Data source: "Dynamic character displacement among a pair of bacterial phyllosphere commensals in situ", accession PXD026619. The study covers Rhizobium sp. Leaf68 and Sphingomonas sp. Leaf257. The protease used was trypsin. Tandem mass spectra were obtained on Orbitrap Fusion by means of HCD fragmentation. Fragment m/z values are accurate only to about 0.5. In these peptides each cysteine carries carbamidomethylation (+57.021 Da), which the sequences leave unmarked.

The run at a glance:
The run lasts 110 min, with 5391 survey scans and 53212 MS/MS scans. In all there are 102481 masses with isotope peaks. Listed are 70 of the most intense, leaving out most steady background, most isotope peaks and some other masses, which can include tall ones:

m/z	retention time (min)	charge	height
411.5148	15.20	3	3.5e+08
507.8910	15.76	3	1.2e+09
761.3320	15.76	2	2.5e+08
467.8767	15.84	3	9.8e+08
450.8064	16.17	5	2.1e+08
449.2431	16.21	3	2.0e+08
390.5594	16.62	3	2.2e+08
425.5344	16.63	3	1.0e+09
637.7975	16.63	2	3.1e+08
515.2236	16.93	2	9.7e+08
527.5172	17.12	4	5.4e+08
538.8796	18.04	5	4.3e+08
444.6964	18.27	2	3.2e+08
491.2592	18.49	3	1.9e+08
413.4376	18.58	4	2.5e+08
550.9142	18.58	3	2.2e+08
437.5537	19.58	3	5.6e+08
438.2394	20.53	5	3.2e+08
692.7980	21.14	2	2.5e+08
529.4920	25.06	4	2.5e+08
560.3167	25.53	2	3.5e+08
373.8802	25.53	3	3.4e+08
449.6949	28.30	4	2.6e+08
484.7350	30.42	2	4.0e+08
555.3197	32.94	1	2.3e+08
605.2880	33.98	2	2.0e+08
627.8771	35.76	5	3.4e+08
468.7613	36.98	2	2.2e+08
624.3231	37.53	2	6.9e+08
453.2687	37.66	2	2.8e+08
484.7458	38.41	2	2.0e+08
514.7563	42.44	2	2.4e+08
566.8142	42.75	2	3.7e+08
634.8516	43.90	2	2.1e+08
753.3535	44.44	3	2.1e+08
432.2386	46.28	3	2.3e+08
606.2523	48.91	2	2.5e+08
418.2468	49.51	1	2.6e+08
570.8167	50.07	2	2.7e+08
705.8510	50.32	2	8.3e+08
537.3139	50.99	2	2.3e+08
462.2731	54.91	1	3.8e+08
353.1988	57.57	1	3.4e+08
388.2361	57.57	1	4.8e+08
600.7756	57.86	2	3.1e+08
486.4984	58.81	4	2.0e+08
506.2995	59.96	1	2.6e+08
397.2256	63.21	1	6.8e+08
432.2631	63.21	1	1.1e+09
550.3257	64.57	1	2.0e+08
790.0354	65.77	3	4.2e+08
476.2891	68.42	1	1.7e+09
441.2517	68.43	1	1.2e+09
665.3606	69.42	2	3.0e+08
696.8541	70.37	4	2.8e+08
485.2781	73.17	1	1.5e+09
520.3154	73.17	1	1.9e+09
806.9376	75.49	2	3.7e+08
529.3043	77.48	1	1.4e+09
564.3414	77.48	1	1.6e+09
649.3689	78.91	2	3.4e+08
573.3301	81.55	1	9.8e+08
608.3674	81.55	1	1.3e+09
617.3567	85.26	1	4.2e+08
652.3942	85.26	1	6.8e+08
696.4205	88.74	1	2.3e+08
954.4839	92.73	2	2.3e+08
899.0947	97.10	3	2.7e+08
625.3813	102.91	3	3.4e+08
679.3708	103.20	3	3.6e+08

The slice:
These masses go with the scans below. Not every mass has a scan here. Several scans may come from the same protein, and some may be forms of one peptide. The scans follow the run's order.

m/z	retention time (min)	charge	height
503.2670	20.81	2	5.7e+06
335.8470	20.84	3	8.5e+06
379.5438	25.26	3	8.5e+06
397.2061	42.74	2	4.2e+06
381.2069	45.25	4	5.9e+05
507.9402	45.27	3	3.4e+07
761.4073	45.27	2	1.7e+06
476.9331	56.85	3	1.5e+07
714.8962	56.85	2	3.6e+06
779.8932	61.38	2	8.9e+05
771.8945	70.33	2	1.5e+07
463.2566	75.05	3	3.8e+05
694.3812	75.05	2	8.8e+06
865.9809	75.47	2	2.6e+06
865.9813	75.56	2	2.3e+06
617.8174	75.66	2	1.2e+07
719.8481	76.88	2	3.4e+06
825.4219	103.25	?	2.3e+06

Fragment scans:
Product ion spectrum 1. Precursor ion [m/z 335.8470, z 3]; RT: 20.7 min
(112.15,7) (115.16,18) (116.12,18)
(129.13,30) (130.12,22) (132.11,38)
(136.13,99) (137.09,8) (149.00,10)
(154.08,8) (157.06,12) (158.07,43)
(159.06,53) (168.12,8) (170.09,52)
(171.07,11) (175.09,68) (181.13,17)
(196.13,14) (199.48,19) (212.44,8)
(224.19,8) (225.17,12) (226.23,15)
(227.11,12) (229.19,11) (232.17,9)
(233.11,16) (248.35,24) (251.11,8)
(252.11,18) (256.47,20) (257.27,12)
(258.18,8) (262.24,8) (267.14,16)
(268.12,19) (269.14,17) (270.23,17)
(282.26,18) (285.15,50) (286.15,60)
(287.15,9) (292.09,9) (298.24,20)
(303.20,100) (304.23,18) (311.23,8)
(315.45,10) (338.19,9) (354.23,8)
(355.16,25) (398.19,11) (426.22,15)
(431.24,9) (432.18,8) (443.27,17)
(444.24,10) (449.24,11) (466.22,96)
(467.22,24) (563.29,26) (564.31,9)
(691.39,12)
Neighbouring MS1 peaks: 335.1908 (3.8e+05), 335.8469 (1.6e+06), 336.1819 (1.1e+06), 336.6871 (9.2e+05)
Call: WKGAPYQR
Est. probability: 0.99
Runners-up: nothing close
Source protein: Large ribosomal subunit protein uL23 (rplW, A0A147ITH0, Sphingomonas sanguinis)
Peak annotations: Y immonium = 136.13, y1-H2O = 157.06, b2²⁺ or y1-NH3 = 158.07, W immonium = 159.06, y1 = 175.09, y4²⁺ = 282.26, y2-H2O = 285.15, y2 = 303.20, b3-H2O = 354.23, b3-NH3 = 355.16, b4 = 443.27, y3-NH3 = 449.24, y3 = 466.22, y3+i = 467.22, y4 = 563.29, y4+i = 564.31, y6 = 691.39

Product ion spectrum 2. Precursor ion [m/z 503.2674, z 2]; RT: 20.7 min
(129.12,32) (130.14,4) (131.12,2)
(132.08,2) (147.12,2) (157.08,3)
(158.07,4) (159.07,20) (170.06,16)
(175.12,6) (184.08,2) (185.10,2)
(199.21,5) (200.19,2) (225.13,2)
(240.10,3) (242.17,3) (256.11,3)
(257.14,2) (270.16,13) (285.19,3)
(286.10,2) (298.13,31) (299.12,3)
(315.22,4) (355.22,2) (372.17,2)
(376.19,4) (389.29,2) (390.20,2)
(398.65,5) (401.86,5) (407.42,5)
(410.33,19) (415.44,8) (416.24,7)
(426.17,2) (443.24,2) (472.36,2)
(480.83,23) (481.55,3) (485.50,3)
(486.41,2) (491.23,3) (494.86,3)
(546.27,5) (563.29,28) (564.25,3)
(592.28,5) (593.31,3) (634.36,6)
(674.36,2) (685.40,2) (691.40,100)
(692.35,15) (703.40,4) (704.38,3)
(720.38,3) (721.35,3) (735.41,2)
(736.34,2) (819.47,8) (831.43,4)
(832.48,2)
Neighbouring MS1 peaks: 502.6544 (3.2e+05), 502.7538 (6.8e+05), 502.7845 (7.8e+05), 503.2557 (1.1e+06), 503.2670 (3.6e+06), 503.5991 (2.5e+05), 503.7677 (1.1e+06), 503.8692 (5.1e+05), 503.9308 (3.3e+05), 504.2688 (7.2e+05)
The same neutral mass as scan 1, at another charge and at about the same time. The peaks in common include scan 1's b4, y1, y4 and y6.
Call: WKGAPYQR
Est. probability: 0.99
Runners-up: nothing close
Source protein: Large ribosomal subunit protein uL23 (rplW, A0A147ITH0, Sphingomonas sanguinis)
Peak annotations: y1-H2O = 157.08, y1-NH3 = 158.07, y1 = 175.12, y2-H2O = 285.19, b2-NH3 = 298.13, b2 = 315.22, b3-NH3 = 355.22, b3 = 372.17, y7²⁺ = 410.33, b4 = 443.24, y4-NH3 = 546.27, y4 = 563.29, y4+i = 564.25, y5 = 634.36, y6-NH3 = 674.36, b6-H2O = 685.40, y6 = 691.40, y6+i = 692.35, b6 = 703.40, b6+i = 704.38, y7 = 819.47, b7 = 831.43, b7+i = 832.48

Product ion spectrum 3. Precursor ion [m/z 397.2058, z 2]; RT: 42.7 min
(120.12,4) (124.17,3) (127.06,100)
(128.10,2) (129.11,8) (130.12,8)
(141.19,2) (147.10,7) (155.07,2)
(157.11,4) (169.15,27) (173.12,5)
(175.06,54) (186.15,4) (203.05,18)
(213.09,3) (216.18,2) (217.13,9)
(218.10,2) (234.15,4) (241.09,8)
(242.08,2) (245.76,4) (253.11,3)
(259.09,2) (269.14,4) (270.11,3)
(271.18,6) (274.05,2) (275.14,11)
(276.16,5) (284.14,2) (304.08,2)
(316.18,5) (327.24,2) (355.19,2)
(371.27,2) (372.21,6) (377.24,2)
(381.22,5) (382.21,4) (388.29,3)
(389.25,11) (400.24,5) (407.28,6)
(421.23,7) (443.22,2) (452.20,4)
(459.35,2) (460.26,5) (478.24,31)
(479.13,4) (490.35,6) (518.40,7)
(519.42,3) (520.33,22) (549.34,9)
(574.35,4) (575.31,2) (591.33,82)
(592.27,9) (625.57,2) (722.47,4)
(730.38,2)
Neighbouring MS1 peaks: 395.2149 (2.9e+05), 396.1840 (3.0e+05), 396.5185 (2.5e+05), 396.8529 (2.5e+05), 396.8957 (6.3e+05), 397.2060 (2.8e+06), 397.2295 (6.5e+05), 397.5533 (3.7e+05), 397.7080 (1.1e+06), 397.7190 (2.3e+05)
Call: SDTTITR
Est. probability: 0.85
Runners-up: AMAMTRL - 0.05
Different peptides fit this precursor.
Source protein: Efflux RND transporter periplasmic adaptor subunit (HKX05_16225, A0A7Y7UTM3, Sphingomonas sanguinis)
Peak annotations for the first candidate: y1-H2O = 157.11, a2 or y1 = 175.06, b2 = 203.05, y2-NH3 = 259.09, b3 = 304.08, y3-H2O = 371.27, y3-NH3 = 372.21, y3 = 389.25, y4 = 490.35, y5-NH3 = 574.35, y5 = 591.33, y5+i = 592.27

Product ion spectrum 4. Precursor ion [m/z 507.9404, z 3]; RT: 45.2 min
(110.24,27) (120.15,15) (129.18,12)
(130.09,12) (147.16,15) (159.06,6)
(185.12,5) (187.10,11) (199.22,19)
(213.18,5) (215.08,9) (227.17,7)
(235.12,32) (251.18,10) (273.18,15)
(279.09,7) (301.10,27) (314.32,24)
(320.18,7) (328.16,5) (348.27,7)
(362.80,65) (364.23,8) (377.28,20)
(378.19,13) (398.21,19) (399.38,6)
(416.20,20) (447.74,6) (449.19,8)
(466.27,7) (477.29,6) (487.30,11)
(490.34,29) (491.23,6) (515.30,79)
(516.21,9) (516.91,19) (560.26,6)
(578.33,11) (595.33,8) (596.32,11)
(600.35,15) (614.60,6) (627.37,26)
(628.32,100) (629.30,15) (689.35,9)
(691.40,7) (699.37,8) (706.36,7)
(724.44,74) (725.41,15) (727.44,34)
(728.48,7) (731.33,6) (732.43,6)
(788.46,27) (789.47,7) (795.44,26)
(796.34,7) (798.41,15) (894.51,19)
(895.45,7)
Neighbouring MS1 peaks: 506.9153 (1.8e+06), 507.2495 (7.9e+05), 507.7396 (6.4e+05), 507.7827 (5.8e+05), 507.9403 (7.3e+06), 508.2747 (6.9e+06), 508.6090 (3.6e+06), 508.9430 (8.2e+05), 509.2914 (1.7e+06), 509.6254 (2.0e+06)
Call: HYDVIVAPHITEK
Est. probability: 0.99
Runners-up: nothing close
Source protein: Large ribosomal subunit protein uL23 (rplW, A0A147ITH0, Sphingomonas sanguinis)
Peak annotations: y1-H2O = 129.18, y1-NH3 = 130.09, y1 = 147.16, a2 = 273.18, b2 = 301.10, y5²⁺ = 314.32, y6²⁺ = 362.80, b6²⁺ = 364.23, y3 = 377.28, y7²⁺ or b3-H2O = 398.21, b3 = 416.20, a4 = 487.30, y4 = 490.34, y4+i = 491.23, b4 = 515.30, b4+i = 516.21, b9²⁺ = 516.91, a5 = 600.35, y5 = 627.37, b5 = 628.32, b5+i = 629.30, y6 = 724.44, y6+i = 725.41, b6 = 727.44, b6+i = 728.48, y7 = 795.44, y7+i = 796.34, b7 = 798.41, y8 = 894.51

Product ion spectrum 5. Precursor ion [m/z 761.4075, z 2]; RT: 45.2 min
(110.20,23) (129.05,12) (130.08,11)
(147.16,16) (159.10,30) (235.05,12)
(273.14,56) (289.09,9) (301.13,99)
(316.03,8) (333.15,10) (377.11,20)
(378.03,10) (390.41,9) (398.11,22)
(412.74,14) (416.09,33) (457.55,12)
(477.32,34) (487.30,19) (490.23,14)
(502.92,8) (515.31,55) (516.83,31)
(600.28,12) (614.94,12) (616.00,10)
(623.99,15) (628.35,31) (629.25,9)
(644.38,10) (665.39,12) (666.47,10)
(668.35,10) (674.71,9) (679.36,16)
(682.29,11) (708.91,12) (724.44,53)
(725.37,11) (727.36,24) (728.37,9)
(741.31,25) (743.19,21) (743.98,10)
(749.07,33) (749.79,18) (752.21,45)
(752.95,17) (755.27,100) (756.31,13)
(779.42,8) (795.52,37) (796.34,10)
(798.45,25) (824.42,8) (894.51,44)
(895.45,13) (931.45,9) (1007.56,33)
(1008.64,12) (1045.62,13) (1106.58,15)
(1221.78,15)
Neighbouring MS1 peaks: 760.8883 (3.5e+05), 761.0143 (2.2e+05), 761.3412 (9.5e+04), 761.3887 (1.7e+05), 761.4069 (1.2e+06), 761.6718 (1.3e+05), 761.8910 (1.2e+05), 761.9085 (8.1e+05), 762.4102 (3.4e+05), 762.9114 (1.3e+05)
Same neutral mass as scan 4, at another charge and at about the same time. The peaks in common include scan 4's b7, b9²⁺, y1, y3, y4, y6, y7 and y8.
Call: HYDVIVAPHITEK
Est. probability: 0.99
Runners-up: nothing close
Source protein: Large ribosomal subunit protein uL23 (rplW, A0A147ITH0, Sphingomonas sanguinis)
Peak annotations: y1-H2O = 129.05, y1 = 147.16, a2 = 273.14, b2 = 301.13, y3 = 377.11, b3-H2O = 398.11, b3 = 416.09, a4 = 487.30, y4 = 490.23, b4 = 515.31, b9²⁺ = 516.83, a5 = 600.28, b11²⁺ = 623.99, b5 = 628.35, b5+i = 629.25, y6 = 724.44, y6+i = 725.37, b6 = 727.36, b6+i = 728.37, precursor-H2O²⁺ = 752.21, y7 = 795.52, y7+i = 796.34, b7 = 798.45, y8 = 894.51, y9 = 1007.56, y9+i = 1008.64, y10 = 1106.58, y11 = 1221.78

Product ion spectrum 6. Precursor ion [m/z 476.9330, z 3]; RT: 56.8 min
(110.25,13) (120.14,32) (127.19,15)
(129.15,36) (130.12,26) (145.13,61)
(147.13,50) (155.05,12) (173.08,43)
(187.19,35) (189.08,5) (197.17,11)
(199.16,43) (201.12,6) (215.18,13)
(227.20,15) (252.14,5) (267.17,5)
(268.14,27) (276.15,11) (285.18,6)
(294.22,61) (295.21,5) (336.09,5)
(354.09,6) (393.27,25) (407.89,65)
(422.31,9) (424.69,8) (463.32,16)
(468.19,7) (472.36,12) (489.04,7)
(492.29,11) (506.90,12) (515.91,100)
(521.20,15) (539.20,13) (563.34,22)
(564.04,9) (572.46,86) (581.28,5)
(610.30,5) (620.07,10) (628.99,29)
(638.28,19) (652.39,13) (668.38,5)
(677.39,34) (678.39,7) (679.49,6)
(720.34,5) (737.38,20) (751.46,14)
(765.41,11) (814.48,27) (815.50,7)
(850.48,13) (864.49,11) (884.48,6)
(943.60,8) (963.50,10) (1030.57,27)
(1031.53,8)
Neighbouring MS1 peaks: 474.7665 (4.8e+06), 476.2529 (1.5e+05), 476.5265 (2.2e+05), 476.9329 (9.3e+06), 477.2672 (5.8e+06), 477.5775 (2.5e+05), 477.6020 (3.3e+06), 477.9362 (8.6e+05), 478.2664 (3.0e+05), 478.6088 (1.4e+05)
Call: ATLLSEHNAVVFK
Est. probability: 0.99
Runners-up: nothing close
Source protein: Large ribosomal subunit protein uL23 (rplW, A0A147ITH0, Sphingomonas sanguinis)
Peak annotations: F immonium = 120.14, y1-H2O = 129.15, a2 = 145.13, y1 = 147.13, b2-H2O = 155.05, b2 = 173.08, y3²⁺ = 197.17, b3-H2O = 268.14, y2-H2O = 276.15, y2 = 294.22, y3 = 393.27, y7²⁺ = 407.89, b8-H2O²⁺ = 424.69, y8-H2O²⁺ = 463.32, y8²⁺ = 472.36, y4 = 492.29, y9-H2O²⁺ = 506.90, y9²⁺ = 515.91, y5 = 563.34, y10²⁺ = 572.46, y11-H2O²⁺ = 620.07, y11²⁺ = 628.99, y6 = 677.39, y6+i = 678.39, y7 = 814.48, y7+i = 815.50, y8 = 943.60, y9 = 1030.57, y9+i = 1031.53

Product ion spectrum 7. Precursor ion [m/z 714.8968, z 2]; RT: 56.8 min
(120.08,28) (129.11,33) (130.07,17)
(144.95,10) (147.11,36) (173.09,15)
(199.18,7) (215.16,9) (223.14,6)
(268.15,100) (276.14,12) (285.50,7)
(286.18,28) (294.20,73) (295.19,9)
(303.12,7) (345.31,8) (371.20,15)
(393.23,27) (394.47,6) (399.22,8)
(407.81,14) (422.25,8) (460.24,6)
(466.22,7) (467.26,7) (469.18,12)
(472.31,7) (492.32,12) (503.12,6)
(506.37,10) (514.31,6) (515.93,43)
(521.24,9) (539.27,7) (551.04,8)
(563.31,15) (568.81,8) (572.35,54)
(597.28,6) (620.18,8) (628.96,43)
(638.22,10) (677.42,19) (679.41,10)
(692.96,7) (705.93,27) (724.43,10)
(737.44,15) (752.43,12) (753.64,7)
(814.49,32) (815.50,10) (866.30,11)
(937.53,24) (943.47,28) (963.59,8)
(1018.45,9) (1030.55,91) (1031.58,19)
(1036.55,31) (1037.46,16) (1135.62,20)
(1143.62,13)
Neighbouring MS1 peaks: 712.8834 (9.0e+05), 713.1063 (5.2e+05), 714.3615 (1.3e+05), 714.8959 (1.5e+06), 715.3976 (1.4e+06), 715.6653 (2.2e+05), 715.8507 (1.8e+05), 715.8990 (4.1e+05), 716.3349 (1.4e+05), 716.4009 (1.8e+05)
Same neutral mass as scan 6, in a different charge state and at about the same time. Recurring here: scan 6's y7, y7²⁺, y8, y8²⁺, y9, y9²⁺, y10²⁺ and y11²⁺.
Call: ATLLSEHNAVVFK
Est. probability: 0.99
Runners-up: nothing close
Source protein: Large ribosomal subunit protein uL23 (rplW, A0A147ITH0, Sphingomonas sanguinis)
Peak annotations: F immonium = 120.08, y1-H2O = 129.11, y1 = 147.11, b2 = 173.09, b3-H2O = 268.15, y2-H2O = 276.14, b3 = 286.18, y2 = 294.20, a4 = 371.20, y3 = 393.23, b4 = 399.22, y7²⁺ = 407.81, y8²⁺ = 472.31, y4 = 492.32, y9²⁺ = 515.93, y5 = 563.31, y10²⁺ = 572.35, b6-H2O = 597.28, y11²⁺ = 628.96, y6 = 677.42, y12²⁺ = 679.41, precursor-H2O²⁺ = 705.93, a7 = 724.43, b7 = 752.43, y7 = 814.49, y7+i = 815.50, b8 = 866.30, b9 = 937.53, y8 = 943.47, b10-H2O = 1018.45, y9 = 1030.55, y9+i = 1031.58, b10 = 1036.55, b10+i = 1037.46, b11 = 1135.62, y10 = 1143.62

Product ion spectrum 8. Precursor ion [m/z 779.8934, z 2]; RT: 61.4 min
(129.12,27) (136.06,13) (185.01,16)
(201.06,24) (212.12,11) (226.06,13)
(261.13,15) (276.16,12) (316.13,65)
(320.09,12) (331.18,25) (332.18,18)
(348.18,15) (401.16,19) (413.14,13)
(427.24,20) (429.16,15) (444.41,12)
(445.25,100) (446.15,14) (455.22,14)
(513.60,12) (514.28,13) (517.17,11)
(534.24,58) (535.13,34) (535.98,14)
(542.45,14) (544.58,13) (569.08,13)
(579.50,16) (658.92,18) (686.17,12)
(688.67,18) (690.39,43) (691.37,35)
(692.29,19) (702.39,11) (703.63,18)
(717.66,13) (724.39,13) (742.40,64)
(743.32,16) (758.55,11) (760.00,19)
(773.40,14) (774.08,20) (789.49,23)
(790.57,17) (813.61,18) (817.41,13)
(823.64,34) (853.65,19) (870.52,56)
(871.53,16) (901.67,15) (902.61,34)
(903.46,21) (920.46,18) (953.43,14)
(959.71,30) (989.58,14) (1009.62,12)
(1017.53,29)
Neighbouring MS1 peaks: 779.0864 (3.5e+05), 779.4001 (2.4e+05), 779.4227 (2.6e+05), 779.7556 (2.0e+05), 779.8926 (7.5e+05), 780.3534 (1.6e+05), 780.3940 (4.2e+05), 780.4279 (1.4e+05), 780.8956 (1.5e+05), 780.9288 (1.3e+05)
Call: AEDLLM[+15.9949]GAPSLPSNK
Est. probability: 0.99
Runners-up: nothing close
Source protein: Aspartate--tRNA(Asp/Asn) ligase (aspS, A0ABU5LL13, Sphingomonas sanguinis)
Peak annotations: y1-H2O = 129.12, b2 = 201.06, y2 = 261.13, b3 = 316.13, y3-NH3 = 331.18, y3 = 348.18, a4 = 401.16, b4 = 429.16, y4 = 445.25, y4+i = 446.15, a5 = 514.28, y7-H2O = 724.39, y7 = 742.40, y7+i = 743.32, b8 = 817.41, y9 = 870.52, y9+i = 871.53, y10 = 1017.53

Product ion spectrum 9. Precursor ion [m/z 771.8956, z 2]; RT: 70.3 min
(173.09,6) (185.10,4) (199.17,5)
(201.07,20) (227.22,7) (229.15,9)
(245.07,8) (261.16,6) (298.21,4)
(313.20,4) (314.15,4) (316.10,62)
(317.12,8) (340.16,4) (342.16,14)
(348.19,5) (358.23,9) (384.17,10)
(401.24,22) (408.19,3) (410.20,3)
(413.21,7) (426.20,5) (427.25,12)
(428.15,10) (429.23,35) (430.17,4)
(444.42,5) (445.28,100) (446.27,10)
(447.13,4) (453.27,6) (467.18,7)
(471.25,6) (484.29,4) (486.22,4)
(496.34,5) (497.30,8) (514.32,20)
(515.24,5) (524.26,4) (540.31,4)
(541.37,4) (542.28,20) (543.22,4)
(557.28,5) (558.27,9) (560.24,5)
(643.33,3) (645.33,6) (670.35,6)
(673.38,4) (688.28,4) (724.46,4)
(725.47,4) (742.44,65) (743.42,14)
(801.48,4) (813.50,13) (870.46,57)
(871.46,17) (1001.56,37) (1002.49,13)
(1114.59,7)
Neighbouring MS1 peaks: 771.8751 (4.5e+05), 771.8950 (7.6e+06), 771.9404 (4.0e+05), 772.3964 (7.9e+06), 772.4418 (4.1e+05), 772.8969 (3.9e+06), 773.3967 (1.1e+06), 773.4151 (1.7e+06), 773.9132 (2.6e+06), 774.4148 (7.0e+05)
Compared with scan 8, the neutral mass is about 16.00 Da lighter. The peaks in common include that scan's b2, b3, b4, y2, y3, y4, y7 and y9. Shifted by that mass: that scan's b8 to 801.48, y10 to 1001.56.
Call: AEDLLMGAPSLPSNK
Est. probability: 0.99
Runners-up: nothing close
Source protein: Aspartate--tRNA(Asp/Asn) ligase (aspS, A0ABU5LL13, Sphingomonas sanguinis)
Peak annotations: a2 = 173.09, b2 = 201.07, y2 = 261.16, b3-H2O = 298.21, b3 = 316.10, y3 = 348.19, a4 = 401.24, y4-H2O = 427.25, b4 = 429.23, b4+i = 430.17, y4 = 445.28, y4+i = 446.27, a5 = 514.32, b5-H2O = 524.26, y5-H2O = 540.31, b5 = 542.28, b5+i = 543.22, y5 = 558.27, b6 = 673.38, y7-H2O = 724.46, y7-NH3 = 725.47, y7 = 742.44, y7+i = 743.42, b8 = 801.48, y8 = 813.50, y9 = 870.46, y9+i = 871.46, y10 = 1001.56, y10+i = 1002.49, y11 = 1114.59

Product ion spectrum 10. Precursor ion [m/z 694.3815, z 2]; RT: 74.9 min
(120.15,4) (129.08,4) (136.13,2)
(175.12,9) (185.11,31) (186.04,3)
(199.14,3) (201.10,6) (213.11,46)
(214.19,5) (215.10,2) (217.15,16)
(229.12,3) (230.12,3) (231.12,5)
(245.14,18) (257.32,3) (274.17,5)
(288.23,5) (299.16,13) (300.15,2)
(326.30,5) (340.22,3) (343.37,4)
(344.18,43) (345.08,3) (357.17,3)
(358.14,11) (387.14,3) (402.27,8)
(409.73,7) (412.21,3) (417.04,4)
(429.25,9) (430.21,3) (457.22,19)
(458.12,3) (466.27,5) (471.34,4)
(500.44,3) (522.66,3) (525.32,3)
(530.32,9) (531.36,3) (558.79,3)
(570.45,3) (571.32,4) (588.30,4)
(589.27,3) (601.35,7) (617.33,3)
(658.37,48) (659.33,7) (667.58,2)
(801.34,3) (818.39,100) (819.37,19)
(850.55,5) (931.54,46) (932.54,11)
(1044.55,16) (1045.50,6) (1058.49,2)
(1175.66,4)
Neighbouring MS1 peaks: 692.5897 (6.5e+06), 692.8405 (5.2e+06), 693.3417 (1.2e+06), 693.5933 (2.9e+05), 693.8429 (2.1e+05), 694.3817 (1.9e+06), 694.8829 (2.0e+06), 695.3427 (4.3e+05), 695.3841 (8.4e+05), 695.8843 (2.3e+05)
Call: IVMLICGAQNLR
Est. probability: 0.99
Runners-up: nothing close
Source protein: Aspartate--tRNA(Asp/Asn) ligase (aspS, A0ABU5LL13, Sphingomonas sanguinis)
Peak annotations: y1 = 175.12, a2 = 185.11, b2 = 213.11, y2 = 288.23, b3-H2O = 326.30, b3 = 344.18, y3 = 402.27, y7²⁺ = 409.73, a4 = 429.25, b4 = 457.22, b4+i = 458.12, y8²⁺ = 466.27, y4 = 530.32, y4+i = 531.36, b5 = 570.45, y10²⁺ = 588.30, y5 = 601.35, y6 = 658.37, y6+i = 659.33, y7-NH3 = 801.34, y7 = 818.39, y7+i = 819.37, y8 = 931.54, y8+i = 932.54, y9 = 1044.55, y9+i = 1045.50, y10 = 1175.66

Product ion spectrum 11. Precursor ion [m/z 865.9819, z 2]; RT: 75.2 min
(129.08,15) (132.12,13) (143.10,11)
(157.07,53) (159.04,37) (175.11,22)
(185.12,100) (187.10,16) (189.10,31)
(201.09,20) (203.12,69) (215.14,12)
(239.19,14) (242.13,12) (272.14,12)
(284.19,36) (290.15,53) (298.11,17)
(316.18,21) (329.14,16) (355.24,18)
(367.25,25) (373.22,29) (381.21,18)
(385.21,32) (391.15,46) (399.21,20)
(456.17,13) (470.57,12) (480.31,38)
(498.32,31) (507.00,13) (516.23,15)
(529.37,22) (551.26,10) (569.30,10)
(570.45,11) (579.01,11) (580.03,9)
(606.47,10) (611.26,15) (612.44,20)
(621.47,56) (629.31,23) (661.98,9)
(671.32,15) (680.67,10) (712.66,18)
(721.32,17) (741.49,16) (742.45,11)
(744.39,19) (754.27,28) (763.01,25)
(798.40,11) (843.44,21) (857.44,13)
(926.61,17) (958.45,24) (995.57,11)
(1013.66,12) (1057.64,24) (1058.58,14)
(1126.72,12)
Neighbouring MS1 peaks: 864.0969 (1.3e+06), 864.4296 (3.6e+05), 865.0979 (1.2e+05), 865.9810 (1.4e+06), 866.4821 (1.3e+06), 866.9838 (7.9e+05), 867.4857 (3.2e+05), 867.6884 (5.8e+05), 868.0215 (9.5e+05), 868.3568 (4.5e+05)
Call: AIVTLKDGQSIDVTTGI
Est. probability: 0.99
Runners-up: nothing close
Source protein: Large ribosomal subunit protein uL23 (rplW, A0A147ITH0, Sphingomonas sanguinis)
Peak annotations: y1 = 132.12, a2 = 157.07, b2 = 185.12, y2 = 189.10, y3-H2O = 272.14, b3 = 284.19, y3 = 290.15, b4-H2O = 367.25, y4-H2O = 373.22, b4 = 385.21, y4 = 391.15, b5-H2O = 480.31, b5 = 498.32, b12²⁺ = 621.47, b7 = 741.49, b8 = 798.40, b9 = 926.61, b10-H2O = 995.57, b10 = 1013.66, b11 = 1126.72

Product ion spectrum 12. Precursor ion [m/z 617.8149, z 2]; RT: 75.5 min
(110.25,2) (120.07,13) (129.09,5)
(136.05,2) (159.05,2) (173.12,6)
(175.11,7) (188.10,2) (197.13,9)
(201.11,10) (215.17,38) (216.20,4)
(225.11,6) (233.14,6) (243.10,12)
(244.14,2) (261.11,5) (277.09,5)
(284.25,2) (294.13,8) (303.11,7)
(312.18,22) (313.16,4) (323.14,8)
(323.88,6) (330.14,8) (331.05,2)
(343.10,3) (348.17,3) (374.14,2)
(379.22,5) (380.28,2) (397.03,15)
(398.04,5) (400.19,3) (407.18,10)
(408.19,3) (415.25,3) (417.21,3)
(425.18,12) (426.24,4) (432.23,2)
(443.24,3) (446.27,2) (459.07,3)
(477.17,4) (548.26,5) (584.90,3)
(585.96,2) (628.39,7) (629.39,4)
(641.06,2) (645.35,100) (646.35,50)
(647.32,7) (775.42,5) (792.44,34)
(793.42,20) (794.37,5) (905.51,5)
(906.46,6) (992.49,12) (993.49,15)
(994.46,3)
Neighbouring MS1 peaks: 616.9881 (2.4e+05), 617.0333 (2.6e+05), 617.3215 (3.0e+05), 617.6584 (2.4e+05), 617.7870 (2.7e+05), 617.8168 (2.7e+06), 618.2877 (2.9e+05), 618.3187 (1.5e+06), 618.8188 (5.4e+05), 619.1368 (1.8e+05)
Call: EISLFPMNQR
Est. probability: 0.99
Runners-up: nothing close
Source protein: Aspartate--tRNA(Asp/Asn) ligase (aspS, A0ABU5LL13, Sphingomonas sanguinis)
Peak annotations: F immonium = 120.07, y1 = 175.11, a2 = 215.17, b2-H2O = 225.11, b2 = 243.10, y2 = 303.11, b3-H2O = 312.18, y5²⁺ = 323.14, b3 = 330.14, y6²⁺ = 397.03, y3-NH3 = 400.19, a4 = 415.25, y3 = 417.21, b4-H2O = 425.18, b4 = 443.24, y4 = 548.26, y5 = 645.35, y5+i = 646.35, y6-NH3 = 775.42, y6 = 792.44, y6+i = 793.42, y7 = 905.51, y8 = 992.49

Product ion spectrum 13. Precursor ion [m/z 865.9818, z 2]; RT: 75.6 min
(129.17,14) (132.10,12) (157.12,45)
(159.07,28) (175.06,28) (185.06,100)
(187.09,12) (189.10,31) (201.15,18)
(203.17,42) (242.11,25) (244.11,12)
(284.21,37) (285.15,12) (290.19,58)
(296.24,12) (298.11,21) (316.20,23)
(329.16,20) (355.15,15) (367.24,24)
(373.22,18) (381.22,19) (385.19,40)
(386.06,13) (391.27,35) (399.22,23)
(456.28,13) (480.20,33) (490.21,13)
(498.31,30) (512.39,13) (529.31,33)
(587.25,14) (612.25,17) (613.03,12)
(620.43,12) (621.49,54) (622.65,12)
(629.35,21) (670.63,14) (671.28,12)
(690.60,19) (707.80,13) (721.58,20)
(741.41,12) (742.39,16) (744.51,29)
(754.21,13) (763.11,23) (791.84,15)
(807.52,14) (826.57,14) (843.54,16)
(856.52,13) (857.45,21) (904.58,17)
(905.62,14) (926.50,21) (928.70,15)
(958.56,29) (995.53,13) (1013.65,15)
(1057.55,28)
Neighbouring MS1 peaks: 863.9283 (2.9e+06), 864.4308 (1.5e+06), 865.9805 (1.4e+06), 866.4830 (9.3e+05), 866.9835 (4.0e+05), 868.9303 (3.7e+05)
The same precursor as scan 11 and at about the same time. The peaks in common include that scan's b7, b9, b10, b12²⁺, y1, y2, y3 and y4.
Call: AIVTLKDGQSIDVTTGI
Est. probability: 0.99
Runners-up: nothing close
Source protein: Large ribosomal subunit protein uL23 (rplW, A0A147ITH0, Sphingomonas sanguinis)
Peak annotations: y1 = 132.10, a2 = 157.12, b2 = 185.06, y2 = 189.10, b3 = 284.21, y3 = 290.19, b4-H2O = 367.24, y4-H2O = 373.22, b4 = 385.19, b4+i = 386.06, y4 = 391.27, b5-H2O = 480.20, y5 = 490.21, b5 = 498.31, y6-H2O = 587.25, b12²⁺ = 621.49, b7 = 741.41, b9 = 926.50, b10-H2O = 995.53, b10 = 1013.65

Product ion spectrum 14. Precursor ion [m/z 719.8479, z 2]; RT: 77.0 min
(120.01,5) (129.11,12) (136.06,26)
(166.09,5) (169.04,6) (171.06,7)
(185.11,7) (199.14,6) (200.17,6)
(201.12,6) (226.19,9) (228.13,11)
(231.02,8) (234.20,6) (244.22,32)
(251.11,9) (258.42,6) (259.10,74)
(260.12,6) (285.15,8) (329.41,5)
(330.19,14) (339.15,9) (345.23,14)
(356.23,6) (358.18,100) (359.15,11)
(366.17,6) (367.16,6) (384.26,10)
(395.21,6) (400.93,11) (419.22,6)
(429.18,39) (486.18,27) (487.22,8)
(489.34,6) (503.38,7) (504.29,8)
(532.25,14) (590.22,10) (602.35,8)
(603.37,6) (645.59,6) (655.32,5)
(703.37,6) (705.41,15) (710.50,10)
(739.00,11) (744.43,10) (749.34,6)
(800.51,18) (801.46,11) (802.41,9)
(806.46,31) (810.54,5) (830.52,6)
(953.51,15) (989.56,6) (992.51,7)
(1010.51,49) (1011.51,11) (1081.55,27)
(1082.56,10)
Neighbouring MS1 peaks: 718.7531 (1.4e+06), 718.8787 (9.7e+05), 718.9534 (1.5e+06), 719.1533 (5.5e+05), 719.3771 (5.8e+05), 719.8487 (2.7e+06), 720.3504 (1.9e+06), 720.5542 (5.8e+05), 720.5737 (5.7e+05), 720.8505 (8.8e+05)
Call: DGGQAGPAFFGRMK
Est. probability: 0.60
Runners-up: nothing close
Source protein: Uncharacterized protein (GGE66_000653, A0A7W9ZQM2, Rhizobium leguminosarum), if the peptide is right
Peak annotations: F immonium = 120.01, y1-H2O = 129.11, a4 = 330.19, b4 = 358.18, b4+i = 359.15, b5 = 429.18, b6 = 486.18, b6+i = 487.22, y8 = 953.51, y9-H2O = 992.51, y9 = 1010.51, y9+i = 1011.51, y10 = 1081.55, y10+i = 1082.56

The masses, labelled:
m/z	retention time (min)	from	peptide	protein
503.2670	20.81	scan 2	WKGAPYQR	rplW
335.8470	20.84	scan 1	WKGAPYQR	rplW
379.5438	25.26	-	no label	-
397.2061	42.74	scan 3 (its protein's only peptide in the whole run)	SDTTITR	Efflux RND transporter periplasmic adaptor subunit (A0A7Y7UTM3) (rests on one peptide)
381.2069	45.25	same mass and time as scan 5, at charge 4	HYDVIVAPHITEK	rplW
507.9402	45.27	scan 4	HYDVIVAPHITEK	rplW
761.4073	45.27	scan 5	HYDVIVAPHITEK	rplW
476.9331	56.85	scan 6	ATLLSEHNAVVFK	rplW
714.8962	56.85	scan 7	ATLLSEHNAVVFK	rplW
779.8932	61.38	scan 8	AEDLLM[+15.9949]GAPSLPSNK	aspS
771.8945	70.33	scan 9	AEDLLMGAPSLPSNK	aspS
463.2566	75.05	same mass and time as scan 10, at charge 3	IVMLICGAQNLR	aspS
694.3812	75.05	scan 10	IVMLICGAQNLR	aspS
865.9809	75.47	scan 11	AIVTLKDGQSIDVTTGI	rplW
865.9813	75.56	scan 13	AIVTLKDGQSIDVTTGI	rplW
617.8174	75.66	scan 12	EISLFPMNQR	aspS
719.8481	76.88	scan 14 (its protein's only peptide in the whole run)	DGGQAGPAFFGRMK (uncertain)	Uncharacterized protein (A0A7W9ZQM2), if the peptide is right (rests on one peptide)
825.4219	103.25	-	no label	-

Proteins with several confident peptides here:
- Scans 1, 2, 4, 5, 6, 7, 11 and 13: 4 peptides of Large ribosomal subunit protein uL23 (rplW, A0A147ITH0, Sphingomonas sanguinis). These scans cover residues 12-37, 74-81 and 87-103 of its 103 residues.
- Scans 8, 9, 10 and 12: 3 peptides of Aspartate--tRNA(Asp/Asn) ligase (aspS, A0ABU5LL13, Sphingomonas sanguinis). These scans cover residues 542-578 of its 604 residues.